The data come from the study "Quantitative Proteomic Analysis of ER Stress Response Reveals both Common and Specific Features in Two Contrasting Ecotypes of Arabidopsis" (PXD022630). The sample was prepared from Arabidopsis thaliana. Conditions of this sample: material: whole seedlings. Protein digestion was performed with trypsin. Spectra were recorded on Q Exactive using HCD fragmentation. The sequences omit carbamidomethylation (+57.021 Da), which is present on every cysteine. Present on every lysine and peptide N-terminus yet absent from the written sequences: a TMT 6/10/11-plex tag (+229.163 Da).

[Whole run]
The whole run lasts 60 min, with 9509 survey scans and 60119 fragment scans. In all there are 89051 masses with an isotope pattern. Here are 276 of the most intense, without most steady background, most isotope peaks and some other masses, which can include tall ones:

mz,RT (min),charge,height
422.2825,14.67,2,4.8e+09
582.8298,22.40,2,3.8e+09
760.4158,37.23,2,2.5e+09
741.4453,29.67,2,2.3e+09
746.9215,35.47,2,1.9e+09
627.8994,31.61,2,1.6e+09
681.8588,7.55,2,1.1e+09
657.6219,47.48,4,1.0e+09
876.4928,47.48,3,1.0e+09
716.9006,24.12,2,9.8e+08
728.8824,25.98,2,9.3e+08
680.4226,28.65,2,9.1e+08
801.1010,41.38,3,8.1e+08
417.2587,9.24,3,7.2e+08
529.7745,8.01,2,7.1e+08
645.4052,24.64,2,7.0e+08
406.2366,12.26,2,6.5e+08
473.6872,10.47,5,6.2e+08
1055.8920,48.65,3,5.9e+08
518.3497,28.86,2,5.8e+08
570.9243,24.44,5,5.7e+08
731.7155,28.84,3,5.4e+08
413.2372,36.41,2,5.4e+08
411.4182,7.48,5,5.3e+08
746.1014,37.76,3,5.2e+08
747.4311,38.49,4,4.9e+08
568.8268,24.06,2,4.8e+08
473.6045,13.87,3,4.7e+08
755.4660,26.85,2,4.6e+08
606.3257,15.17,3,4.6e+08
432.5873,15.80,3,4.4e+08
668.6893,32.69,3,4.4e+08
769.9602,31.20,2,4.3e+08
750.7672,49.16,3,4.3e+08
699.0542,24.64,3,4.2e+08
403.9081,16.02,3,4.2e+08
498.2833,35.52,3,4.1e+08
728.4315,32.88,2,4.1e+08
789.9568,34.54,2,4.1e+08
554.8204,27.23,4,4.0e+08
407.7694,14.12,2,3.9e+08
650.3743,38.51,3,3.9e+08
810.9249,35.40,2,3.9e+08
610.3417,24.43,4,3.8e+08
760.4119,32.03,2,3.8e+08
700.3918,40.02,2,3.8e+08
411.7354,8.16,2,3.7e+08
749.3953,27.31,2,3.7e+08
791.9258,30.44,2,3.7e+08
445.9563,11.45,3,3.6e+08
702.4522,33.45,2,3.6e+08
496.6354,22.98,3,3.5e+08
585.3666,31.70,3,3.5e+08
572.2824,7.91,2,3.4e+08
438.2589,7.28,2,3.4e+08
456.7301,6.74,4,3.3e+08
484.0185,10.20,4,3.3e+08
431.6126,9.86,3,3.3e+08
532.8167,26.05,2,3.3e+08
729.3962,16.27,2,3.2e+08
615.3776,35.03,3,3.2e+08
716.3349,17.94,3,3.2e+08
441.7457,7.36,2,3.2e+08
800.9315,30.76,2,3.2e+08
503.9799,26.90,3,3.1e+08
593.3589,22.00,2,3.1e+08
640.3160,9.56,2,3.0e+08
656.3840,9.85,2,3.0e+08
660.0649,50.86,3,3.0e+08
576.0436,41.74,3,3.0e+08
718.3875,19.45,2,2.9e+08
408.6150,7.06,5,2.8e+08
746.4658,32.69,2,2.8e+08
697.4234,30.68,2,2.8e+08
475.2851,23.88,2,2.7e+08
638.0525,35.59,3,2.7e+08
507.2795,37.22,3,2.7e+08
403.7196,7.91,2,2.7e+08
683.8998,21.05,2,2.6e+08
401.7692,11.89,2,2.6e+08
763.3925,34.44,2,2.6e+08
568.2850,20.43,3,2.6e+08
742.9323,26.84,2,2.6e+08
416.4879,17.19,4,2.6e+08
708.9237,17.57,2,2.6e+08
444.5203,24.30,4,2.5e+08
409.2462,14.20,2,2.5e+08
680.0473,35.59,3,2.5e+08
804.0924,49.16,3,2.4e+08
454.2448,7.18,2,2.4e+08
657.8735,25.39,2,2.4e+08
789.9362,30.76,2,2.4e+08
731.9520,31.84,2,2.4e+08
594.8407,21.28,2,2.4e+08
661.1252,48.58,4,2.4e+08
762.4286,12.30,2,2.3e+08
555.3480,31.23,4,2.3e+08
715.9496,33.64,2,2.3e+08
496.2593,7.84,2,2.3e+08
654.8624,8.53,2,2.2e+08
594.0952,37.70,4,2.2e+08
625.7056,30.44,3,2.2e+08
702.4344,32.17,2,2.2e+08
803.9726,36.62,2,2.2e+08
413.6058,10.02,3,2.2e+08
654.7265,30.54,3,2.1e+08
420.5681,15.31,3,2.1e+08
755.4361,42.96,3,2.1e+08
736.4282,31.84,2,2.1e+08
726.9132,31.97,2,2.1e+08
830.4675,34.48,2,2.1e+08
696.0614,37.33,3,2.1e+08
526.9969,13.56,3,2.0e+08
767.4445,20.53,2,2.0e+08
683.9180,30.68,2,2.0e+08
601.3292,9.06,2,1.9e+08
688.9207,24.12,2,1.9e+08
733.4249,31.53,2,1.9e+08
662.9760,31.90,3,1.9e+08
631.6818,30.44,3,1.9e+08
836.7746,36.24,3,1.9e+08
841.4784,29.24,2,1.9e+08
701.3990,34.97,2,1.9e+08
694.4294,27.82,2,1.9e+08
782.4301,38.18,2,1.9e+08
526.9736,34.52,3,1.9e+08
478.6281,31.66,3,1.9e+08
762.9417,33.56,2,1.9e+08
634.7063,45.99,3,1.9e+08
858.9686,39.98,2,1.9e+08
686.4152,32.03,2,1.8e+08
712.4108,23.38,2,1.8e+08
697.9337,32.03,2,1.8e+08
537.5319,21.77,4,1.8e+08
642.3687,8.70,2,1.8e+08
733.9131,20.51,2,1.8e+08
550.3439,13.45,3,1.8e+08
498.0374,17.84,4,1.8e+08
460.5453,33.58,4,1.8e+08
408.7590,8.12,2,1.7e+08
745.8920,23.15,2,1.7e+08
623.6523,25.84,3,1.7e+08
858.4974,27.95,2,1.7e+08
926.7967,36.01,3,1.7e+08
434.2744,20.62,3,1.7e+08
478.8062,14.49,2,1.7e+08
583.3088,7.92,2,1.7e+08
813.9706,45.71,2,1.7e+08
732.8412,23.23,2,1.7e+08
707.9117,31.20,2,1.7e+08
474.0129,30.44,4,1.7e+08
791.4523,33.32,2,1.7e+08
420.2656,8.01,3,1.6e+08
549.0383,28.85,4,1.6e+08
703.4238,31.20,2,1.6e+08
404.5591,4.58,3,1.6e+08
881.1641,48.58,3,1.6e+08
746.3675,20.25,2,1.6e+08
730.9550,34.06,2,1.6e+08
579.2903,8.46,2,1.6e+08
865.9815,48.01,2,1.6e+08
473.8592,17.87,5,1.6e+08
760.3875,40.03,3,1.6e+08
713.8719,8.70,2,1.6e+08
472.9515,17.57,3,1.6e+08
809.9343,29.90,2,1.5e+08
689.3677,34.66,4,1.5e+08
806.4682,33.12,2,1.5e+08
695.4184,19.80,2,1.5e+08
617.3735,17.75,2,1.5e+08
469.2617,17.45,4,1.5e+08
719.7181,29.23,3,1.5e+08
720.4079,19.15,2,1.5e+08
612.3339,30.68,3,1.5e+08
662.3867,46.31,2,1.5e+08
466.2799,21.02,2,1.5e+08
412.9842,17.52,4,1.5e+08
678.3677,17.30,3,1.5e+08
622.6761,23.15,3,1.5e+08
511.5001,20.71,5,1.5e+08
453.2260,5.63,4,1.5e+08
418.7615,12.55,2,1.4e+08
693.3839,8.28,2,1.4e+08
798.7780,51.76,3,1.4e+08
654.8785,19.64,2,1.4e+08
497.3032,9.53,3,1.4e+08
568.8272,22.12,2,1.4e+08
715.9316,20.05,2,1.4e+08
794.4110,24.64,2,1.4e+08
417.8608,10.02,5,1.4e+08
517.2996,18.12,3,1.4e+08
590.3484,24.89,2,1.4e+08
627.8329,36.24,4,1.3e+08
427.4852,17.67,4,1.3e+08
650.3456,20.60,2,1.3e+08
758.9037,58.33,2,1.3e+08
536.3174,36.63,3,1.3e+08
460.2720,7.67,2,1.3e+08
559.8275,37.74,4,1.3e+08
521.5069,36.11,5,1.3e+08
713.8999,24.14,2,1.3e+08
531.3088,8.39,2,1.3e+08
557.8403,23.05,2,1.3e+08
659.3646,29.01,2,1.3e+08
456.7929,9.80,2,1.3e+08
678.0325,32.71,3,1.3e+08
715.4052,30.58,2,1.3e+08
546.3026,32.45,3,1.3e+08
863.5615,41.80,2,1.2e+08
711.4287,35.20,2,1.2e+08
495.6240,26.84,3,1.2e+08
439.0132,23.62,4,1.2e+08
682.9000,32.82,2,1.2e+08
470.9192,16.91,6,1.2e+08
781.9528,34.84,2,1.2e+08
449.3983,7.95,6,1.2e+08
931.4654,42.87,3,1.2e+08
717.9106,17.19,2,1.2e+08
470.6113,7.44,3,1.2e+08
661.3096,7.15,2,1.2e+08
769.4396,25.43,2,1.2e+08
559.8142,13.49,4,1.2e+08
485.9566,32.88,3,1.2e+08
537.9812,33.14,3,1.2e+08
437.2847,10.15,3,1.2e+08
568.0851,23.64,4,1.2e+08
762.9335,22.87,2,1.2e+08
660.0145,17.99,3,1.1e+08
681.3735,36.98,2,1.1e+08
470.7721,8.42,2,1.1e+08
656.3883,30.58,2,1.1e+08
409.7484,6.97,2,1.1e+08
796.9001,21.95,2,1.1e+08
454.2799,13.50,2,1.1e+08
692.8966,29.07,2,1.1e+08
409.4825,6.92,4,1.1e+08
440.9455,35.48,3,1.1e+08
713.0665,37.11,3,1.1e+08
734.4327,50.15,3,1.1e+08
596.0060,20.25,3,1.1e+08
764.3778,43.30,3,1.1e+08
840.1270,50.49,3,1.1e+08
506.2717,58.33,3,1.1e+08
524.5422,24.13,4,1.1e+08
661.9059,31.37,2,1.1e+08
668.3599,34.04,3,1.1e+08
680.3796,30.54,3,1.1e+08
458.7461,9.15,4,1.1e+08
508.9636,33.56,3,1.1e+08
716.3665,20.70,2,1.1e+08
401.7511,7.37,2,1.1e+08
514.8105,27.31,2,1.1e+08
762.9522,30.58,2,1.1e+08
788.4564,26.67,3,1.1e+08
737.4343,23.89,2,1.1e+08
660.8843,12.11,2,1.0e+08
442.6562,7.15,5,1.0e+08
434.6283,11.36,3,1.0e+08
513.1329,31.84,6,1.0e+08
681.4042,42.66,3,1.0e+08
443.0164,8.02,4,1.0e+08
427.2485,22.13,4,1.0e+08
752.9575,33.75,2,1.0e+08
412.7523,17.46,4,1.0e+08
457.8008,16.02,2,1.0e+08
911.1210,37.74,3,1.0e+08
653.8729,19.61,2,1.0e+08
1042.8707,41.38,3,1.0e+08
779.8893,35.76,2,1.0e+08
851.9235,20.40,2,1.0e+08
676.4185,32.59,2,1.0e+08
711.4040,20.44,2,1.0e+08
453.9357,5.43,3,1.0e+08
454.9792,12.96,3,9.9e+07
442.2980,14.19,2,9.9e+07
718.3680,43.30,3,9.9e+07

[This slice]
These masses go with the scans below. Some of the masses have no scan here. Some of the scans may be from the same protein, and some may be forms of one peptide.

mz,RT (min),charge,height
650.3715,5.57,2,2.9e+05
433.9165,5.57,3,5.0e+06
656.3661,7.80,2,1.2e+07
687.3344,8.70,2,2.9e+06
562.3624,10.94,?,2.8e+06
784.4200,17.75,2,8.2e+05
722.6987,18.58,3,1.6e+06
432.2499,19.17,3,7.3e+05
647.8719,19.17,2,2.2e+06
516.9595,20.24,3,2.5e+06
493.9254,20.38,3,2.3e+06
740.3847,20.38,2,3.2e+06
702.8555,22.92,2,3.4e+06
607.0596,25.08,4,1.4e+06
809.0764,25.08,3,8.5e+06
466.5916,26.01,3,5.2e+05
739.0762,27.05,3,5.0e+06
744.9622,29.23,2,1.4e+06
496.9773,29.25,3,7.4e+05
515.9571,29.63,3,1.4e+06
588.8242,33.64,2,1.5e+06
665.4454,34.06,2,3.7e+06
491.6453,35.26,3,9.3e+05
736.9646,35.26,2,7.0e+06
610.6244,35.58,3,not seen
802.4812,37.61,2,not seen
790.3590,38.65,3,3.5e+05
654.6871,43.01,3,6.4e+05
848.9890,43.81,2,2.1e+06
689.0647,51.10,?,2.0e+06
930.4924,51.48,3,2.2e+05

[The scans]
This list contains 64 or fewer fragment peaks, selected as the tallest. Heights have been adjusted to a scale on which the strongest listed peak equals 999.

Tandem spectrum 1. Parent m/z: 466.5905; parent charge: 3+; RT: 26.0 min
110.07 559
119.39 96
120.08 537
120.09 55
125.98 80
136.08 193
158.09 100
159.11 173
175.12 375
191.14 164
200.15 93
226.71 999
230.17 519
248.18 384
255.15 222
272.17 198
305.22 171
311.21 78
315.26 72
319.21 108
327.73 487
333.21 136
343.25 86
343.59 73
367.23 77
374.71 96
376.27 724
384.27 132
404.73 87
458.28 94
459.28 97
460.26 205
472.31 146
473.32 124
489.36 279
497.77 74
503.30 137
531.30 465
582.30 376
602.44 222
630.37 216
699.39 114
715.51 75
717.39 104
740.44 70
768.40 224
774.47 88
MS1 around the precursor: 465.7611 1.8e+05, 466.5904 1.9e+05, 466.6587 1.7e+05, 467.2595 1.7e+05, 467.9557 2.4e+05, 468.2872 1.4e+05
What each peak is: y1 +R (175.12); y2 +P (272.17); y4 +FY (582.30); y6 +SV (768.40); b2 +ET (460.26); b3 +A (531.30); b4 +V (630.37); b5 +S (717.39); y1-NH3 (158.09); y2-NH3 (255.15); b5-H2O (699.39); a3 (503.30); Imm-F (120.08); Imm-Y (136.08); cleaved tag (230.17)
First choice: ETAVSVFYPR, 99%
From: ATP-dependent zinc metalloprotease FTSH 12, chloroplastic (FTSH12, Q9SAJ3)

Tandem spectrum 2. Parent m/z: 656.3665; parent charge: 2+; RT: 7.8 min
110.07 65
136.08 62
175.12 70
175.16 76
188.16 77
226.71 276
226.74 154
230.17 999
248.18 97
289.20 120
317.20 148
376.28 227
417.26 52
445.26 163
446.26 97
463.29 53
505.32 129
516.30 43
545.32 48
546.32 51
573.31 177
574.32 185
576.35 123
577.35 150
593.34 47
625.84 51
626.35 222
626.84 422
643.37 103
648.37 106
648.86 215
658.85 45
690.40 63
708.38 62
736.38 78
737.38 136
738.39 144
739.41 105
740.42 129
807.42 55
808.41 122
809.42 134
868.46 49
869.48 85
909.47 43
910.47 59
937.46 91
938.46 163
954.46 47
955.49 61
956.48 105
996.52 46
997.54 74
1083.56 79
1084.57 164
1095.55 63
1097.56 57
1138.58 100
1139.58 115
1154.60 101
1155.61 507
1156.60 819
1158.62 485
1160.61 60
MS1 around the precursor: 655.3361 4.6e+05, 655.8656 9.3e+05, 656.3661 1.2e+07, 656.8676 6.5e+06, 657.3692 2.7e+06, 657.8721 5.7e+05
What each peak is: y1 +K (376.28); y2 +E (505.32); y3 +A (576.35); y4 +Y (739.41); b1 +S (317.20); b2 +Q (445.26); b3 +Q (573.31); b4 +Y (736.38); b5 +A (807.42); a1 (289.20); a2 (417.26); a3 (545.32); a4 (708.38); Imm-Y (136.08); cleaved tag (230.17); b2 M+1 (446.26)
First choice: SQQYAEK, 99%
From: Threonine--tRNA ligase, mitochondrial 1 (THRRS, O04630)

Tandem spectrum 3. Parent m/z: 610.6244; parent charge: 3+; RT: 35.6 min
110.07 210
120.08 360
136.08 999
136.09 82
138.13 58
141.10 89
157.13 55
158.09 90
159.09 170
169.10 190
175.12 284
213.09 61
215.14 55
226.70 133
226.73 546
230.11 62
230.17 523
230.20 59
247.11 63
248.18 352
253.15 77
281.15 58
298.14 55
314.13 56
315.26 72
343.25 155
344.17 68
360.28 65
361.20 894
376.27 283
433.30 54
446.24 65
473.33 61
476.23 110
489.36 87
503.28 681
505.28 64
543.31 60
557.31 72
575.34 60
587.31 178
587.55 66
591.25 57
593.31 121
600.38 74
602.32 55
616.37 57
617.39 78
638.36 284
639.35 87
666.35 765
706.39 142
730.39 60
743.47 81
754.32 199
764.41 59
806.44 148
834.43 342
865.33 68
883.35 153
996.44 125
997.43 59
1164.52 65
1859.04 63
What each peak is: y1 +R (175.12); y2 +W (361.20); y3 +D (476.23); y4 +D (591.25); y5 +Y (754.32); y6 +E (883.35); y7 +L (996.44); y9 +PA (1164.52); b1 +I (343.25); b2 +C (503.28); b3 +Y (666.35); b5 +PA (834.43); y1-NH3 (158.09); y2-NH3 (344.17); a1 (315.26); a3 (638.36); a5 (806.44); internal PA-CO (141.10); internal PA (169.10); Imm-Y (136.08); Imm-W (159.09); cleaved tag (230.17); a3 M+1 (639.35); y7 M+1 (997.43)
First choice: ICYPALEYDDWR, 99%
From: Alkaline/neutral invertase A, mitochondrial (INVA, Q9FXA8)

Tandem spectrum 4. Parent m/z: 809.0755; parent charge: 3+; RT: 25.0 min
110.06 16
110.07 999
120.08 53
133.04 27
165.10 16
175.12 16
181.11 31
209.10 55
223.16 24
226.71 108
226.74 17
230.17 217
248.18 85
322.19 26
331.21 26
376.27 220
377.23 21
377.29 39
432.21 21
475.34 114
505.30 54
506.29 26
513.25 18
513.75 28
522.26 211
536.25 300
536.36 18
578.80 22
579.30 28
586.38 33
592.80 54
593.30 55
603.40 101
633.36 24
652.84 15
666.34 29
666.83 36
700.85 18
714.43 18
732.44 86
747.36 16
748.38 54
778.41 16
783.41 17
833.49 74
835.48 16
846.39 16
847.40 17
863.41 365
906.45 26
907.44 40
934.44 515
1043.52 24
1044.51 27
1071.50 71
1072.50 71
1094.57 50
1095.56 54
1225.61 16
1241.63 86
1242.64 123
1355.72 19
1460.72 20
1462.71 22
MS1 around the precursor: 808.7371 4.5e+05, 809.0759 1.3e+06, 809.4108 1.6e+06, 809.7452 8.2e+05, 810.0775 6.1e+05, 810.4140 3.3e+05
What each peak is: y1 +K (376.27); y2 +V (475.34); y3 +Q (603.40); y4 +E (732.44); y5 +T (833.49); y7 +CT (1094.57); y8 +F (1241.63); b1 +F (377.23); b2 +Q (505.30); b3 +Q (633.36); b4 +D (748.38); b5 +D (863.41); b6 +A (934.44); b7 +H (1071.50); b7 2+ (536.25); b8 2+ +I (592.80); b9 2+ +F (666.34); b12 2+ +CTT (847.40); y3-NH3 (586.38); y4-H2O (714.43); b5-NH3 (846.39); a6 (906.45); a7 (1043.52); internal AH-CO (181.11); internal AH (209.10); internal AHI (322.19); Imm-H (110.07); Imm-F (120.08); Imm-C(cam) (133.04); cleaved tag (230.17); b2 M+1 (506.29); b8 2+ M+1 (593.30); b9 2+ M+1 (666.83); a7 M+1 (1044.51); b7 M+1 (1072.50); y7 M+1 (1095.56); y8 M+1 (1242.64)
First choice: FQQDDAHIFCTTEQVK, 99%
From: Threonine--tRNA ligase, mitochondrial 1 (THRRS, O04630)

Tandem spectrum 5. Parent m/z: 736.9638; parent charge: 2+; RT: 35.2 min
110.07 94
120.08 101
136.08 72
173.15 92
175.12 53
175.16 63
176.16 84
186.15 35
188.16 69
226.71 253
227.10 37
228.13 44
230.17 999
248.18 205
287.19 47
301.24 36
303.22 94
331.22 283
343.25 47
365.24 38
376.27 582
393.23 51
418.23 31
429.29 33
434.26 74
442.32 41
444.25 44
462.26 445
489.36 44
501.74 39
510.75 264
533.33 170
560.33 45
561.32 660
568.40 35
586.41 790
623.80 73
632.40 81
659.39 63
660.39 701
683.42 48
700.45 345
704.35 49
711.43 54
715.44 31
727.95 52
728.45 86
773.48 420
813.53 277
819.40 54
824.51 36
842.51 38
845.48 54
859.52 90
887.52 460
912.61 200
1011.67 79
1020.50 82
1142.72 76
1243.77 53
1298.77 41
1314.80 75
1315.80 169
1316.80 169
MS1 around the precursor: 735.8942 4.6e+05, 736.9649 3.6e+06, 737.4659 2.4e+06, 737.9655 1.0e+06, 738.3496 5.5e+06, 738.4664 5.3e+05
What each peak is: y1 +K (376.27); y2 +L (489.36); y3 +P (586.41); y4 +N (700.45); y5 +L (813.53); y6 +V (912.61); y7 +V (1011.67); y8 +M (1142.72); b1 +T (331.22); b2 +M (462.26); b3 +V (561.32); b4 +V (660.39); b5 +L (773.48); b6 +N (887.52); y3-H2O (568.40); y4-NH3 (683.42); b2-H2O (444.25); a1 (303.22); a2 (434.26); a3 (533.33); a4 (632.40); a6 (859.52); p-H2O 2+ (727.95); p-NH3 2+ (728.45); internal LN (228.13); cleaved tag (230.17)
First choice: TMVVLNPLK, 99%
From: Glutamine--tRNA ligase, cytoplasmic (OVA9, Q8W4F3)

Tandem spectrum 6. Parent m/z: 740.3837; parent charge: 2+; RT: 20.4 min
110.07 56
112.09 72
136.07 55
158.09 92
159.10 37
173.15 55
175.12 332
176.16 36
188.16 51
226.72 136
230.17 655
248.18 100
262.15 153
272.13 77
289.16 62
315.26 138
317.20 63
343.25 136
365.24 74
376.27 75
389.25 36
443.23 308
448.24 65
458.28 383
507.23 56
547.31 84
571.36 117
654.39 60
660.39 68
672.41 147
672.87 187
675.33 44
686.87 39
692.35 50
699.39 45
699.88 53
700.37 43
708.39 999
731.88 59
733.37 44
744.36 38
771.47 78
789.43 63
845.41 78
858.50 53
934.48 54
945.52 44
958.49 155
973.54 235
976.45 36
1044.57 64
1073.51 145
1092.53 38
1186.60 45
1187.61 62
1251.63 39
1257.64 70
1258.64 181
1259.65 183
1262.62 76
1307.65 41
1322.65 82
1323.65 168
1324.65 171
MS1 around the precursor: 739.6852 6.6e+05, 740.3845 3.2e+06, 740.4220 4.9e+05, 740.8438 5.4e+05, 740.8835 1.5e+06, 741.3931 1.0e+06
What each peak is: y1 +R (175.12); y2 +N (289.16); y4 +AM[Oxidation] (507.23); b1 +I (343.25); b2 +D (458.28); b3 +I (571.36); b4 +T (672.41); b5 +V (771.47); b7 +SD (973.54); b8 +A (1044.57); y1-NH3 (158.09); y2-NH3 (272.13); y4-CH4SO (443.23); y7-CH4SO (744.36); y8-CH4SO (845.41); y9-CH4SO (958.49); y10-CH4SO (1073.51); b4-H2O (654.39); a1 (315.26); p-CH4SO 2+ (708.39); Imm-R-NH3 (112.09); cleaved tag (230.17)
First choice: IDITVSDAM[Oxidation]NR, 99%
From: Threonine--tRNA ligase, mitochondrial 1 (THRRS, O04630)

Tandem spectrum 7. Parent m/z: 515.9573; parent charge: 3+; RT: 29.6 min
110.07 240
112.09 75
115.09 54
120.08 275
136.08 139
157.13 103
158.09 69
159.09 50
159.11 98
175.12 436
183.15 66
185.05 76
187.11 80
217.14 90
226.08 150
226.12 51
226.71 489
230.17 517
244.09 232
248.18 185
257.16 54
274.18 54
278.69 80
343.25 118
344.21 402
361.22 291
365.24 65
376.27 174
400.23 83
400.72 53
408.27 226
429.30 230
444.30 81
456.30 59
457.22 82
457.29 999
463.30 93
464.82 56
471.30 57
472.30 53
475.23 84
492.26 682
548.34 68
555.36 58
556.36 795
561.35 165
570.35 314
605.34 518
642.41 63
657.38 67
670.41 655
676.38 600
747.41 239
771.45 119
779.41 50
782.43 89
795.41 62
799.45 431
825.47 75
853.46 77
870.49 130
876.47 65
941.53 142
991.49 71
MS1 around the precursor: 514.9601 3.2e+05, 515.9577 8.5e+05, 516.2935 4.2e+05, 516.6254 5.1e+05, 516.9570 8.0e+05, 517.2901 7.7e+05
What each peak is: y1 +R (175.12); y2 +V (274.18); y3 +S (361.22); y4 +M (492.26); y5 +I (605.34); y6 +A (676.38); y7 +A (747.41); y8 +E (876.47); b1 +N (344.21); b2 +L (457.29); b3 +V (556.36); b4 +N (670.41); b5 +E (799.45); b6 +A (870.49); b7 +A (941.53); y1-NH3 (158.09); y2-NH3 (257.16); y4-NH3 (475.23); b5-NH3 (782.43); b6-NH3 (853.46); a2 (429.30); a4 (642.41); a5 (771.45); internal SV-CO (159.11); internal SV (187.11); internal NE-H2O (226.08); internal NE (244.09); Imm-R-NH3 (112.09); cleaved tag (230.17)
First choice: NLVNEAAIMSVR, 99%
From: ATP-dependent zinc metalloprotease FTSH 12, chloroplastic (FTSH12, Q9SAJ3)

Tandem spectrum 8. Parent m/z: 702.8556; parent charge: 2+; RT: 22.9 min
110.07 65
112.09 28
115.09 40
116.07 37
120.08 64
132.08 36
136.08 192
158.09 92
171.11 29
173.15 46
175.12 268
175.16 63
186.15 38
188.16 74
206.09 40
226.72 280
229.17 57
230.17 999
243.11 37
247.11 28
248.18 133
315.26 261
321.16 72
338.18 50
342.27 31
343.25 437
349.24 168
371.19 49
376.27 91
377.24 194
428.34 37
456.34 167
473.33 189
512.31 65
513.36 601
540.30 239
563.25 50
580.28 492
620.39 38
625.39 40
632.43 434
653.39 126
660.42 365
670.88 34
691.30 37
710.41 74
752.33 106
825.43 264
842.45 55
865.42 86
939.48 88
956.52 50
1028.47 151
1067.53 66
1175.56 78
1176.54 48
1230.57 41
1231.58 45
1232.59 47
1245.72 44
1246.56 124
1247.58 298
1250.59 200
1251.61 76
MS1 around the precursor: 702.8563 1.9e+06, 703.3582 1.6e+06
What each peak is: y1 +R (175.12); y2 +Y (338.18); y4 +NQ (580.28); y6 +GD (752.33); y7 +L (865.42); y8 +Y (1028.47); b1 +F (377.24); b2 +Y (540.30); b3 +L (653.39); b4 +G (710.41); b5 +D (825.43); b6 +N (939.48); b7 +Q (1067.53); y1-NH3 (158.09); y2-NH3 (321.16); y4-NH3 (563.25); a1 (349.24); a2 (512.31); a3 (625.39); Imm-R-NH3 (112.09); Imm-F (120.08); Imm-Y (136.08); cleaved tag (230.17)
First choice: FYLGDNQYR, 99%
From: Pre-mRNA-splicing factor SLU7-B (SMP2, O23174) (or a close relative)

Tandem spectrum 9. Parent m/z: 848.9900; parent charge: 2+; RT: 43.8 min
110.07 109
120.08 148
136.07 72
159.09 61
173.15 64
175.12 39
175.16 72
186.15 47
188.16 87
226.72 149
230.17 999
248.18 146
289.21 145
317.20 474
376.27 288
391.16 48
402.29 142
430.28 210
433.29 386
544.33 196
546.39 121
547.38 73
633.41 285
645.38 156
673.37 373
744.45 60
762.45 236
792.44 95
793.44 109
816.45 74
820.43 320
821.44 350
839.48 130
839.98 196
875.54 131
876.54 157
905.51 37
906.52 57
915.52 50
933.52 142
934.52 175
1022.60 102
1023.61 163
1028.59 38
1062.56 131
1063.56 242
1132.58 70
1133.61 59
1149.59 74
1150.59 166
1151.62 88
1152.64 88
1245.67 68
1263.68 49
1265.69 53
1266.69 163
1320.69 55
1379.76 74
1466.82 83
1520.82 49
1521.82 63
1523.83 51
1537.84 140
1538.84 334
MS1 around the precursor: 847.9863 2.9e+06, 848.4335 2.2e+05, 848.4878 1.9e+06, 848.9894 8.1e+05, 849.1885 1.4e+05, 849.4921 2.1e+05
What each peak is: y1 +K (376.27); y2 +G (433.29); y4 +SL (633.41); y5 +E (762.45); y6 +I (875.54); y7 +F (1022.60); y9 +NE (1265.69); b1 +S (317.20); b2 +I (430.28); b3 +N (544.33); b4 +E (673.37); b5 +F (820.43); b6 +I (933.52); b7 +E (1062.56); b8 +S (1149.59); b6-H2O (915.52); a1 (289.21); a2 (402.29); a4 (645.38); a5 (792.44); a6 (905.51); p-NH3 2+ (839.48); internal NEF (391.16); Imm-F (120.08); cleaved tag (230.17); a5 M+1 (793.44); b5 M+1 (821.44); p-NH3 2+ M+1 (839.98); y6 M+1 (876.54); a6 M+1 (906.52); b6 M+1 (934.52); y7 M+1 (1023.61); b7 M+1 (1063.56); b8 M+1 (1150.59); y9 M+1 (1266.69)
First choice: SINEFIESLGK as its M+2 isotope, 99%
From: UDP-glycosyltransferase 74B1 (UGT74B1, O48676)

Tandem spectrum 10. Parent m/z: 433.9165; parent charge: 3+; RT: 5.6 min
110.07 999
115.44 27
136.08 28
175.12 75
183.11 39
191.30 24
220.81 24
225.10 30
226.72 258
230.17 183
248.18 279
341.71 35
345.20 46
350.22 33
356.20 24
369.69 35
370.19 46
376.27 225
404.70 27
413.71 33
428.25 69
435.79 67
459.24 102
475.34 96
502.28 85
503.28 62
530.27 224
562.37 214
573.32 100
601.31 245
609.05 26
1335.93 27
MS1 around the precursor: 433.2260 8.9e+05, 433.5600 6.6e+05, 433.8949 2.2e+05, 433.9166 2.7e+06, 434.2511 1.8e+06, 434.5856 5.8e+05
What each peak is: y1 +K (376.27); y2 +V (475.34); y3 +S (562.37); y4 2+ +H (350.22); b1 +D (345.20); b2 +N (459.24); b3 +A (530.27); b4 +A (601.31); b5 2+ +H (369.69); y4-NH3 2+ (341.71); a3 (502.28); a4 (573.32); p-NH3 3+ (428.25); internal HS (225.10); Imm-H (110.07); cleaved tag (230.17)
First choice: DNAAHSVK, 99%
From: Threonine--tRNA ligase, mitochondrial 1 (THRRS, O04630)

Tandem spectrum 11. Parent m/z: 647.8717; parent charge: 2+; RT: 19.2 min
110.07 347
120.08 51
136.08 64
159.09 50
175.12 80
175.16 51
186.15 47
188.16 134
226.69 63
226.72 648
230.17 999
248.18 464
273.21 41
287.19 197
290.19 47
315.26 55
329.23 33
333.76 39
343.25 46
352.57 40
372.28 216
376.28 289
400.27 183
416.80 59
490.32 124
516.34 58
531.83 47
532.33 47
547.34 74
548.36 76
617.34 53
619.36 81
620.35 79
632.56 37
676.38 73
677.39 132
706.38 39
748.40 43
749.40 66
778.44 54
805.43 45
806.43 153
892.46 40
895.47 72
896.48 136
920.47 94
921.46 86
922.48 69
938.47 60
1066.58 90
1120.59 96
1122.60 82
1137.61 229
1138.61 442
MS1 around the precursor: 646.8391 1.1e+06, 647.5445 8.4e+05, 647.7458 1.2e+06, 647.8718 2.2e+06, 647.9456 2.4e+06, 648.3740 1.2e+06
What each peak is: y1 +K (376.28); y2 +N (490.32); y3 +E (619.36); y4 +E (748.40); y5 +F (895.47); b1 +G (287.19); b2 +I (400.27); b3 +F (547.34); b4 +E (676.38); b5 +E (805.43); a2 (372.28); Imm-F (120.08); cleaved tag (230.17)
First choice: GIFEENK, 99%
From: Glutamine--tRNA ligase, cytoplasmic (OVA9, Q8W4F3)

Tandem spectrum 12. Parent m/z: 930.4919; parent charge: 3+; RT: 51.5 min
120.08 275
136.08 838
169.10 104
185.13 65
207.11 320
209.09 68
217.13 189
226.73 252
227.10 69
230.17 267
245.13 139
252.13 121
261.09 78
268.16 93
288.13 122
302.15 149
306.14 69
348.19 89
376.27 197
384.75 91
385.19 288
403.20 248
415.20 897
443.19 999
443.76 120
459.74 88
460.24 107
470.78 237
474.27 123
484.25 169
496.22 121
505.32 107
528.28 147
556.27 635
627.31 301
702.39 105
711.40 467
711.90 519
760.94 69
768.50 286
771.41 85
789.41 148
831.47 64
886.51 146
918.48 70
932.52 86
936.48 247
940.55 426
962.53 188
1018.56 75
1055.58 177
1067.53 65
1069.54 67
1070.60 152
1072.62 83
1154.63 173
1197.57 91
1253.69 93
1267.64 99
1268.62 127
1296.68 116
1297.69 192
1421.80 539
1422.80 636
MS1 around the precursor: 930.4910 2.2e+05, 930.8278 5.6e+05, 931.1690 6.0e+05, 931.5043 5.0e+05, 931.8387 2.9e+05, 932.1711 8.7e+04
What each peak is: y1 +K (376.27); y2 +E (505.32); y6 (886.51); y6 2+ (443.76); y8 +PS (1070.60); y10 +PE (1296.68); b4 (702.39); b5 +S (789.41); b6 +F (936.48); b7 +M (1067.53); b5-H2O (771.41); b6-H2O (918.48); Imm-F (120.08); cleaved tag (230.17)
First choice: ELTESFMEALIPEPSPGNIEK, 90%
From: ATP-dependent zinc metalloprotease FTSH 12, chloroplastic (FTSH12, Q9SAJ3)

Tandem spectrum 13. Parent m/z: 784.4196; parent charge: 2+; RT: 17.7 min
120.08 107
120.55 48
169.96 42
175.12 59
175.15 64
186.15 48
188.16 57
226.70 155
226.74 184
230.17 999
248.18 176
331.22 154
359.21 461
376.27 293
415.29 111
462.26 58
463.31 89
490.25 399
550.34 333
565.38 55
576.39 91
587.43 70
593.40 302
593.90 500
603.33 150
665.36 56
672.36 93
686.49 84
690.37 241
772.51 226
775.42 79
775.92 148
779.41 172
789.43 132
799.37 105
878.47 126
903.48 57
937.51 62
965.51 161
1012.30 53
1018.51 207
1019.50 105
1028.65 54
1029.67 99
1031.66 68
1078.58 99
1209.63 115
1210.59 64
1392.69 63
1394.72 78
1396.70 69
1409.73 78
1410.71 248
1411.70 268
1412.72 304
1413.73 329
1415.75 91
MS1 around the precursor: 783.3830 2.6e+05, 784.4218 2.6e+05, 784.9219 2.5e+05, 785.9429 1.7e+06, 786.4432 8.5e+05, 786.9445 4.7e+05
What each peak is: y1 +K (376.27); y2 +S (463.31); y3 +S (550.34); y4 +D (665.36); y5 +N (779.41); y6 +V (878.47); y7 +S (965.51); y8 +L (1078.58); y9 +M (1209.63); b1 +E (359.21); b2 +M (490.25); b3 +L (603.33); b4 +S (690.37); b5 +V (789.43); b6 +N (903.48); b7 +D (1018.51); b4-H2O (672.36); a1 (331.22); a2 (462.26); p-H2O 2+ (775.42); p-NH3 2+ (775.92); cleaved tag (230.17); b7 M+1 (1019.50)
First choice: EMLSVNDSSK, 99%
From: Alkaline/neutral invertase A, mitochondrial (INVA, Q9FXA8)

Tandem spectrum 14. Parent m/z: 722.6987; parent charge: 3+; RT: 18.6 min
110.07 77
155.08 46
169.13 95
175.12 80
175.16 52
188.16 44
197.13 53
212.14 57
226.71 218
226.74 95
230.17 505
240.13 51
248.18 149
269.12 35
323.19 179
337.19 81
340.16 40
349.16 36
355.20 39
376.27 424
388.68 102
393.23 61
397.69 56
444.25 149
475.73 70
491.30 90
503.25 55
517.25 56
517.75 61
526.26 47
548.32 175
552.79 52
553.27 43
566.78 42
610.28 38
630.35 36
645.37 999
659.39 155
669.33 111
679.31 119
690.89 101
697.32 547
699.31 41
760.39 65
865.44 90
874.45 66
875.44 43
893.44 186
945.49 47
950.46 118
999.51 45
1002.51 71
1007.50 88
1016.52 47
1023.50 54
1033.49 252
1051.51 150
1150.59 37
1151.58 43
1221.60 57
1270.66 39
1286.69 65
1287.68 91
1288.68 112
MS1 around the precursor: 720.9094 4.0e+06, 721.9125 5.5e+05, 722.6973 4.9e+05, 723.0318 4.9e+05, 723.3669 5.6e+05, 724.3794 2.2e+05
What each peak is: y1 +K (376.27); y2 +D (491.30); y3 +G (548.32); y4 +P (645.37); y4 2+ (323.19); y5 +D (760.39); y6 +N (874.45); y7 +A (945.49); y8 +A (1016.52); b1 +Y (393.23); b2 +C (553.27); b3 +G (610.28); b4 +S (697.32); b6 +PV (893.44); b7 +G (950.46); b8 +T (1051.51); b9 +V (1150.59); b10 +A (1221.60); y8-NH3 (999.51); b4-H2O (679.31); b6-H2O (875.44); b8-H2O (1033.49); a4 (669.33); a6 (865.44); a8 (1023.50); internal PG (155.08); internal PV-CO (169.13); internal PV (197.13); internal PVGT (355.20); cleaved tag (230.17); b9 M+1 (1151.58)
First choice: YCGSPVGTVAANDPGDK, 99%
From: Alkaline/neutral invertase A, mitochondrial (INVA, Q9FXA8)

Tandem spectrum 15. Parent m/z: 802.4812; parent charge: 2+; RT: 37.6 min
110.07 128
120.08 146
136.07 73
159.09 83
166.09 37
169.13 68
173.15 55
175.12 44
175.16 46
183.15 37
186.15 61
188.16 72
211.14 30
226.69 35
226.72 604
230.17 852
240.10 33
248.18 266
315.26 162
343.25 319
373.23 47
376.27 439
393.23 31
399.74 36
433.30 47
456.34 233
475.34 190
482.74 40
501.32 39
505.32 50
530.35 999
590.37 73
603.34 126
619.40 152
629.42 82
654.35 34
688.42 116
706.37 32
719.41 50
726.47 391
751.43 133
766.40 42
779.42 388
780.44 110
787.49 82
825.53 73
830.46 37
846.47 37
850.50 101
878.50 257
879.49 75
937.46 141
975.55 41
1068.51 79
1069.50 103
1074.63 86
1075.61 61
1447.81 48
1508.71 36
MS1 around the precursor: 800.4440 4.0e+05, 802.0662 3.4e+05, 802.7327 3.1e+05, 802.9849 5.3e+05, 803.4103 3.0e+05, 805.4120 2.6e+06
What each peak is: y1 +K (376.27); y2 +G (433.30); y3 +P (530.35); y4 +V (629.42); y5 +P (726.47); y6 +V (825.53); b1 +L (343.25); b2 +L (456.34); b3 +Y (619.40); b4 +C (779.42); b5 +V (878.50); b6 +P (975.55); b7 +V (1074.63); a1 (315.26); a4 (751.43); a5 (850.50); Imm-Y (136.07); cleaved tag (230.17); b4 M+1 (780.44); b5 M+1 (879.49)
First choice: LLYCVPVPGK, 99%
From: Mini-chromosome maintenance complex-binding protein (ETG1, Q501D5)

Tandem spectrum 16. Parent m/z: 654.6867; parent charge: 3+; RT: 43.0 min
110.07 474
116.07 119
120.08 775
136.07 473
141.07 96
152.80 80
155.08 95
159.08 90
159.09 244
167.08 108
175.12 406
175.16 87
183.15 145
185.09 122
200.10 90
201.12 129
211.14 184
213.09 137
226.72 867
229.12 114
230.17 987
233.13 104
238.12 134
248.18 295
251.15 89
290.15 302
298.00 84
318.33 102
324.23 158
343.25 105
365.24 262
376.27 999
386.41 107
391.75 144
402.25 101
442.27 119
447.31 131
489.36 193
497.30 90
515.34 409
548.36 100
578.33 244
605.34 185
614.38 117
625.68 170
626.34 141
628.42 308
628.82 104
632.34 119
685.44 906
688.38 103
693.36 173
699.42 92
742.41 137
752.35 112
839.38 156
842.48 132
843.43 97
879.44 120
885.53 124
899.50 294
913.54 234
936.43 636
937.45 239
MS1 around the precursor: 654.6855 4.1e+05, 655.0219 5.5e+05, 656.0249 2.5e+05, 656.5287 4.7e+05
What each peak is: y1 +R (175.12); y2 +D (290.15); y6 (752.35); y7 +S (839.38); y8 +P (936.43); b2 +AT (402.25); b3 +L (515.34); b4 +I (628.42); b5 +G (685.44); b7 +PM (913.54); a7 (885.53); Imm-Y (136.07); cleaved tag (230.17); y8 M+1 (937.45)
First choice: ATLIGPMIPSAYLDDR, 99%
From: UDP-glycosyltransferase 74B1 (UGT74B1, O48676)

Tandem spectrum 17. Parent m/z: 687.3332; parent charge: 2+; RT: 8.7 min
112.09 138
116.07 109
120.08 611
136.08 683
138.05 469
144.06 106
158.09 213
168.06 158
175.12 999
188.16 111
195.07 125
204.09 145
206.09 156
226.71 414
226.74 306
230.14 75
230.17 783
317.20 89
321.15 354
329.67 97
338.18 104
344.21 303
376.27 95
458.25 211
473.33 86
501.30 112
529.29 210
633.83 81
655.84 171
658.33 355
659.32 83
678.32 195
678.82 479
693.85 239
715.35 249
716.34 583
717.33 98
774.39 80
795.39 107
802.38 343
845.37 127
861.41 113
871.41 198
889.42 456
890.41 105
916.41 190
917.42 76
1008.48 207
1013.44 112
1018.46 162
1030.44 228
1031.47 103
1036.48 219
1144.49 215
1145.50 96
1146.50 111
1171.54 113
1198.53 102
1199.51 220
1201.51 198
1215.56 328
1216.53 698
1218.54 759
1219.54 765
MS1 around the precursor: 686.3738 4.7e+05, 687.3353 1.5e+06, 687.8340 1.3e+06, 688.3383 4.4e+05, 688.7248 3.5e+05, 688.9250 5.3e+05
What each peak is: y1 +R (175.12); y2 +Y (338.18); y5 +SSF (659.32); y6 +G (716.34); y7 +E (845.37); y8 +A (916.41); y9 +N (1030.44); b1 +N (344.21); b2 +N (458.25); b3 +A (529.29); b4 +E (658.33); b5 +G (715.35); b6 +S (802.38); b7 +S (889.42); b8 +F (1036.48); y1-NH3 (158.09); y2-NH3 (321.15); y9-NH3 (1013.44); b7-H2O (871.41); b8-H2O (1018.46); a3 (501.30); a6 (774.39); a7 (861.41); a8 (1008.48); p-H2O 2+ (678.32); p-NH3 2+ (678.82); Imm-R-NH3 (112.09); Imm-F (120.08); Imm-Y (136.08); cleaved tag (230.17); y6 M+1 (717.33); b7 M+1 (890.41); y8 M+1 (917.42)
First choice: NNAEGSSFYR, 99%
From: Probable pectinesterase/pectinesterase inhibitor 25 (PME25, Q94CB1)

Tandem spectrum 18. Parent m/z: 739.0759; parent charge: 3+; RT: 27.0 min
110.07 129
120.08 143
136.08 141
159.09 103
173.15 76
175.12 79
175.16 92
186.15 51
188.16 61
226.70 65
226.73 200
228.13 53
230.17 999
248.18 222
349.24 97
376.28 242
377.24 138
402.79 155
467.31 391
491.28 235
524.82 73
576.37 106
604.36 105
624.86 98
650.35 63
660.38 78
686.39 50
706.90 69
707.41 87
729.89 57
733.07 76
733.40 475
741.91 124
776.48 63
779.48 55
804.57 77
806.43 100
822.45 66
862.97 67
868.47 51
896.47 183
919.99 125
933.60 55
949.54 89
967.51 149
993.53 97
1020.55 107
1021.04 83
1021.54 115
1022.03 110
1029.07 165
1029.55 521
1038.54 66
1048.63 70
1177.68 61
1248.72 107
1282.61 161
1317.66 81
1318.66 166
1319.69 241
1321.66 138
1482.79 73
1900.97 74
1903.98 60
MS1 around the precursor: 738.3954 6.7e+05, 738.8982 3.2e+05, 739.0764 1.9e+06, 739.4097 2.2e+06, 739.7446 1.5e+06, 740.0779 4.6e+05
What each peak is: y1 +K (376.28); y3 +AK (804.57); y3 2+ (402.79); y4 +E (933.60); y4 2+ (467.31); y5 +D (1048.63); y5 2+ (524.82); y6 +E (1177.68); y7 +A (1248.72); y7 2+ (624.86); y8 2+ +A (660.38); y9 +Y (1482.79); y9 2+ (741.91); y10 2+ +E (806.43); y11 2+ +L (862.97); y12 2+ +N (919.99); b1 +F (377.24); b2 +N (491.28); b3 +L (604.36); b4 +E (733.40); b5 +Y (896.47); b6 +A (967.51); b7 +A (1038.54); b9 +ED (1282.61); a1 (349.24); a3 (576.37); a5 (868.47); p-H2O 3+ (733.07); internal NL (228.13); Imm-F (120.08); Imm-Y (136.08); cleaved tag (230.17)
First choice: FNLEYAAEDEAKK, 99%
From: Threonine--tRNA ligase, mitochondrial 1 (THRRS, O04630)

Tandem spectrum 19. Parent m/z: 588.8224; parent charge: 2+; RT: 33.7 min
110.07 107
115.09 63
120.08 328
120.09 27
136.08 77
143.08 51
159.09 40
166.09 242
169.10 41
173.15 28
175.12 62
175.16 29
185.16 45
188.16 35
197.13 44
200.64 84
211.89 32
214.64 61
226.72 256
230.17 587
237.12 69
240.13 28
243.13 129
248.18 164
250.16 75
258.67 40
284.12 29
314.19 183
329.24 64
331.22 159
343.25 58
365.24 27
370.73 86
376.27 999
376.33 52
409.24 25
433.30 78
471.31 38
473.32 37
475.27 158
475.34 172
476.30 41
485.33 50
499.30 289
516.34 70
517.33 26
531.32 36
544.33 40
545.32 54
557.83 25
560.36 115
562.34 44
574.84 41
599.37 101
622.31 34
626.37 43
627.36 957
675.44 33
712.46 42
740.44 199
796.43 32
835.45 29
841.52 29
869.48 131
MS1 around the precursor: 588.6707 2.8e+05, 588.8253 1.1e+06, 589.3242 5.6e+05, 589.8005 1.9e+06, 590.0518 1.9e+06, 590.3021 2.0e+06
What each peak is: y1 +F (166.09); y2 +A (237.12); b1 +T (331.22); b3 +PA (499.30); b4 +Q (627.36); b5 +L (740.44); b6 +E (869.48); a3 (471.31); a4 (599.37); Imm-F (120.08); cleaved tag (230.17)
First choice: TPAQLEAAF, 99%
From: Glutamine--tRNA ligase, cytoplasmic (OVA9, Q8W4F3)

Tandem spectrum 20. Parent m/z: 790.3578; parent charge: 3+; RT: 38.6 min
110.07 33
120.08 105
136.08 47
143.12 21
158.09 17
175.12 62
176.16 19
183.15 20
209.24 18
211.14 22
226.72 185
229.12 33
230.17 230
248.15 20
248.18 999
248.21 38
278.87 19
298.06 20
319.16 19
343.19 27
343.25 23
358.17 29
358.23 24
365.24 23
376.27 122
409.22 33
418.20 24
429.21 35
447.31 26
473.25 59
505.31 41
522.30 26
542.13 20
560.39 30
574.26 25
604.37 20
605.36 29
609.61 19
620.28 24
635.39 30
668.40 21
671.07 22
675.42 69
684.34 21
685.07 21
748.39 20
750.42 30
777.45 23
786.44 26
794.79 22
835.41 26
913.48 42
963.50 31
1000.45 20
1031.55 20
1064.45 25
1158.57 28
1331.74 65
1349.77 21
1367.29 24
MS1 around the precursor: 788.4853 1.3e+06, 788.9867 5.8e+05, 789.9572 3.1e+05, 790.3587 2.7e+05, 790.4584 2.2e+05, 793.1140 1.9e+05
What each peak is: y1 +R (175.12); y3 +AY (409.22); y4 +I (522.30); y5 +L (635.39); y6 +D (750.42); y7 +Y (913.48); y9 +NM (1158.57); b1 +Q (358.23); b2 +D (473.25); b3 +M[Oxidation] (620.28); b7 (1064.45); y1-NH3 (158.09); b4-CH4SO (684.34); b7-CH4SO (1000.45); Imm-F (120.08); Imm-Y (136.08); cleaved tag (230.17)
First choice: QDM[Oxidation]QSDNFNMYDLIAYR, 99%
From: Glutamine--tRNA ligase, cytoplasmic (OVA9, Q8W4F3)

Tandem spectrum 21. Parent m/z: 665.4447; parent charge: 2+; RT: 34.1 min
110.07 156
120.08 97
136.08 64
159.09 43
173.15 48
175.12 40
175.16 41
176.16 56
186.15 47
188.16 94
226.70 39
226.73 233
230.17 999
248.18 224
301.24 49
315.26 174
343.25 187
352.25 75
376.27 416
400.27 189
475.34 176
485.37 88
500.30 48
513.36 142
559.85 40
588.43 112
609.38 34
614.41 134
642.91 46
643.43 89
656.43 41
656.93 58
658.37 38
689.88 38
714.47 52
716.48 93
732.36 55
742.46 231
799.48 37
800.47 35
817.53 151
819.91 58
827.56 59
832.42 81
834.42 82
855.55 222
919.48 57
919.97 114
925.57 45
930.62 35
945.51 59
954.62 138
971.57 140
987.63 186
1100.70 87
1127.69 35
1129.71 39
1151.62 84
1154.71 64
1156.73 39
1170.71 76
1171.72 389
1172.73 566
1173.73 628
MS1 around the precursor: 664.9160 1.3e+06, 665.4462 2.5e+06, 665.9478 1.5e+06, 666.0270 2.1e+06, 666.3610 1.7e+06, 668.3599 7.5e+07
What each peak is: y1 +K (376.27); y2 +V (475.34); y3 +L (588.43); y4 +Q (716.48); y5 +T (817.53); y6 +L (930.62); y7 +G (987.63); b1 +L (343.25); b2 +G (400.27); b4 +LT (614.41); b5 +Q (742.46); b6 +L (855.55); b7 +V (954.62); a1 (315.26); a5 (714.47); a6 (827.56); p-NH3 2+ (656.93); cleaved tag (230.17)
First choice: LGLTQLVK, 99%
From: ATP-dependent zinc metalloprotease FTSH 12, chloroplastic (FTSH12, Q9SAJ3)

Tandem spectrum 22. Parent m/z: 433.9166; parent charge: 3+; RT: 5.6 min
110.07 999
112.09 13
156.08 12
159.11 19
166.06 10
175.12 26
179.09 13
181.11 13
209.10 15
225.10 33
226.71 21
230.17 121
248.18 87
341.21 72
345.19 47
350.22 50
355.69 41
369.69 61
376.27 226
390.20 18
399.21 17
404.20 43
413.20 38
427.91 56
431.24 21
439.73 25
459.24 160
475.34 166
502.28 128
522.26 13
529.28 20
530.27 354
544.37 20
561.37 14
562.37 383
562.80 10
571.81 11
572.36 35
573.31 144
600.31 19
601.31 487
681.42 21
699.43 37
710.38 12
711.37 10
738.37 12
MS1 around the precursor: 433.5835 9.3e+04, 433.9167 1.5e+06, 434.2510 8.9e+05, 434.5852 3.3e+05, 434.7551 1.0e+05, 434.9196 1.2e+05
Same precursor as scan 10 and at about the same time. Recurring here: scan 10's b2, b3, b4, b5 2+, y1, y2, y3 and y4 2+.
What each peak is: y1 +K (376.27); y2 +V (475.34); y3 +S (562.37); y4 +H (699.43); y4 2+ (350.22); b1 +D (345.19); b2 +N (459.24); b3 +A (530.27); b4 +A (601.31); b5 +H (738.37); b5 2+ (369.69); b6 2+ +S (413.20); y3-H2O (544.37); y4-H2O (681.42); y4-H2O 2+ (341.21); b6-H2O 2+ (404.20); a2 (431.24); a3 (502.28); a4 (573.31); a5 (710.38); p-H2O 3+ (427.91); internal AH-CO (181.11); internal AH (209.10); internal HS (225.10); Imm-H (110.07); cleaved tag (230.17)
First choice: DNAAHSVK, 99%
From: Threonine--tRNA ligase, mitochondrial 1 (THRRS, O04630)

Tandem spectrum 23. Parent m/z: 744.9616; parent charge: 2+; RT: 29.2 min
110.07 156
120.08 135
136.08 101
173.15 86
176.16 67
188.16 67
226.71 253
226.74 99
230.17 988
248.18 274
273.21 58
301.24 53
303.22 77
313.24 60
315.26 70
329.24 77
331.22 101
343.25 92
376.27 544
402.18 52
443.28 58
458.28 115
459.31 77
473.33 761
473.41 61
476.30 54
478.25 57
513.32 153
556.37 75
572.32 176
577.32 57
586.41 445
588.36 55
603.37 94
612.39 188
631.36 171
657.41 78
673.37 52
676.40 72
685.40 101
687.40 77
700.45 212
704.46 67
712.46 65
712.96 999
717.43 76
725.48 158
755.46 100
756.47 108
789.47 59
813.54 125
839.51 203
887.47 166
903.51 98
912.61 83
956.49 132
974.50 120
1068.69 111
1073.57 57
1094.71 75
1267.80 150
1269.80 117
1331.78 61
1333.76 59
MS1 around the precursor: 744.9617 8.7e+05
Compared with scan 5, the neutral mass is about 16.00 Da heavier. Shared peaks include scan 5's b1, y1, y3, y4, y5 and y6. Moved by the same mass: scan 5's b2 to 478.25, b3 to 577.32, b5 to 789.47, b6 to 903.51.
What each peak is: y1 +K (376.27); y3 +PL (586.41); y4 +N (700.45); y5 +L (813.54); y6 +V (912.61); b1 +T (331.22); b2 +M[Oxidation] (478.25); b3 +V (577.32); b5 +VL (789.47); b6 +N (903.51); y8-CH4SO (1094.71); b3-CH4SO (513.32); b4-CH4SO (612.39); b5-CH4SO (725.48); b6-CH4SO (839.51); a1 (303.22); p-CH4SO 2+ (712.96); cleaved tag (230.17)
First choice: TM[Oxidation]VVLNPLK, 99%
From: Glutamine--tRNA ligase, cytoplasmic (OVA9, Q8W4F3)

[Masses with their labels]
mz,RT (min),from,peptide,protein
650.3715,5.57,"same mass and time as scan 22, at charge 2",DNAAHSVK,THRRS
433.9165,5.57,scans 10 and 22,DNAAHSVK,THRRS
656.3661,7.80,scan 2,SQQYAEK,THRRS
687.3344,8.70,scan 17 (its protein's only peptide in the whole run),NNAEGSSFYR,PME25 (rests on one peptide)
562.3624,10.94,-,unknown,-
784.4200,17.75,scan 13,EMLSVNDSSK,INVA
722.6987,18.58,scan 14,YCGSPVGTVAANDPGDK,INVA
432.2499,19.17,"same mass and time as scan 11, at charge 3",GIFEENK,OVA9
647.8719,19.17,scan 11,GIFEENK,OVA9
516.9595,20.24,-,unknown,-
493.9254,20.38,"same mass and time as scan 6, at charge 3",IDITVSDAM[Oxidation]NR,THRRS
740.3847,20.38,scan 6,IDITVSDAM[Oxidation]NR,THRRS
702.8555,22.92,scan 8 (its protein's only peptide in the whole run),FYLGDNQYR,SMP2 (or a close relative) (rests on one peptide)
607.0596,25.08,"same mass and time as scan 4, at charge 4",FQQDDAHIFCTTEQVK,THRRS
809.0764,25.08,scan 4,FQQDDAHIFCTTEQVK,THRRS
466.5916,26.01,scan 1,ETAVSVFYPR,FTSH12
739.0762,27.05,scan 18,FNLEYAAEDEAKK,THRRS
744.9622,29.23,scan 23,TM[Oxidation]VVLNPLK,OVA9
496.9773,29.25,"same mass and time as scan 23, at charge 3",TM[Oxidation]VVLNPLK,OVA9
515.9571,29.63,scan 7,NLVNEAAIMSVR,FTSH12
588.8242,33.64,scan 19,TPAQLEAAF,OVA9
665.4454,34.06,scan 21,LGLTQLVK,FTSH12
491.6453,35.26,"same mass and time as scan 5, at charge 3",TMVVLNPLK,OVA9
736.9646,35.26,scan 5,TMVVLNPLK,OVA9
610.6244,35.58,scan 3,ICYPALEYDDWR,INVA
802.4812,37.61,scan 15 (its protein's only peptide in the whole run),LLYCVPVPGK,ETG1 (rests on one peptide)
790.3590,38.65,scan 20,QDM[Oxidation]QSDNFNMYDLIAYR,OVA9
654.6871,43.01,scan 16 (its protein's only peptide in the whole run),ATLIGPMIPSAYLDDR,UGT74B1 (rests on one peptide)
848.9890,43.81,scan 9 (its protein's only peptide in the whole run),SINEFIESLGK as its M+2 isotope,UGT74B1 (rests on one peptide)
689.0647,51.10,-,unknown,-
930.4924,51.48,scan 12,ELTESFMEALIPEPSPGNIEK,FTSH12

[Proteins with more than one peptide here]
- Scans 1, 7, 12 and 21: 4 peptides of ATP-dependent zinc metalloprotease FTSH 12, chloroplastic (FTSH12, Q9SAJ3). These scans cover residues 185-205, 708-719, 797-806 and 869-876 of its 1008 residues.
- Scans 2, 4, 6, 10, 18 and 22: 5 peptides of Threonine--tRNA ligase, mitochondrial 1 (THRRS, O04630). These scans cover residues 452-467, 538-548, 565-577, 624-630 and 685-692 of its 709 residues.
- Scans 3, 13 and 14: 3 peptides of Alkaline/neutral invertase A, mitochondrial (INVA, Q9FXA8). These scans cover residues 146-162, 338-347 and 470-481 of its 616 residues.
- Scans 5, 11, 19, 20 and 23: 4 peptides of Glutamine--tRNA ligase, cytoplasmic (OVA9, Q8W4F3). These scans cover residues 88-96, 133-139, 415-431 and 581-589 of its 795 residues.
- Scans 9 and 16: 2 peptides of UDP-glycosyltransferase 74B1 (UGT74B1, O48676). These scans cover residues 231-246 and 450-460 of its 460 residues.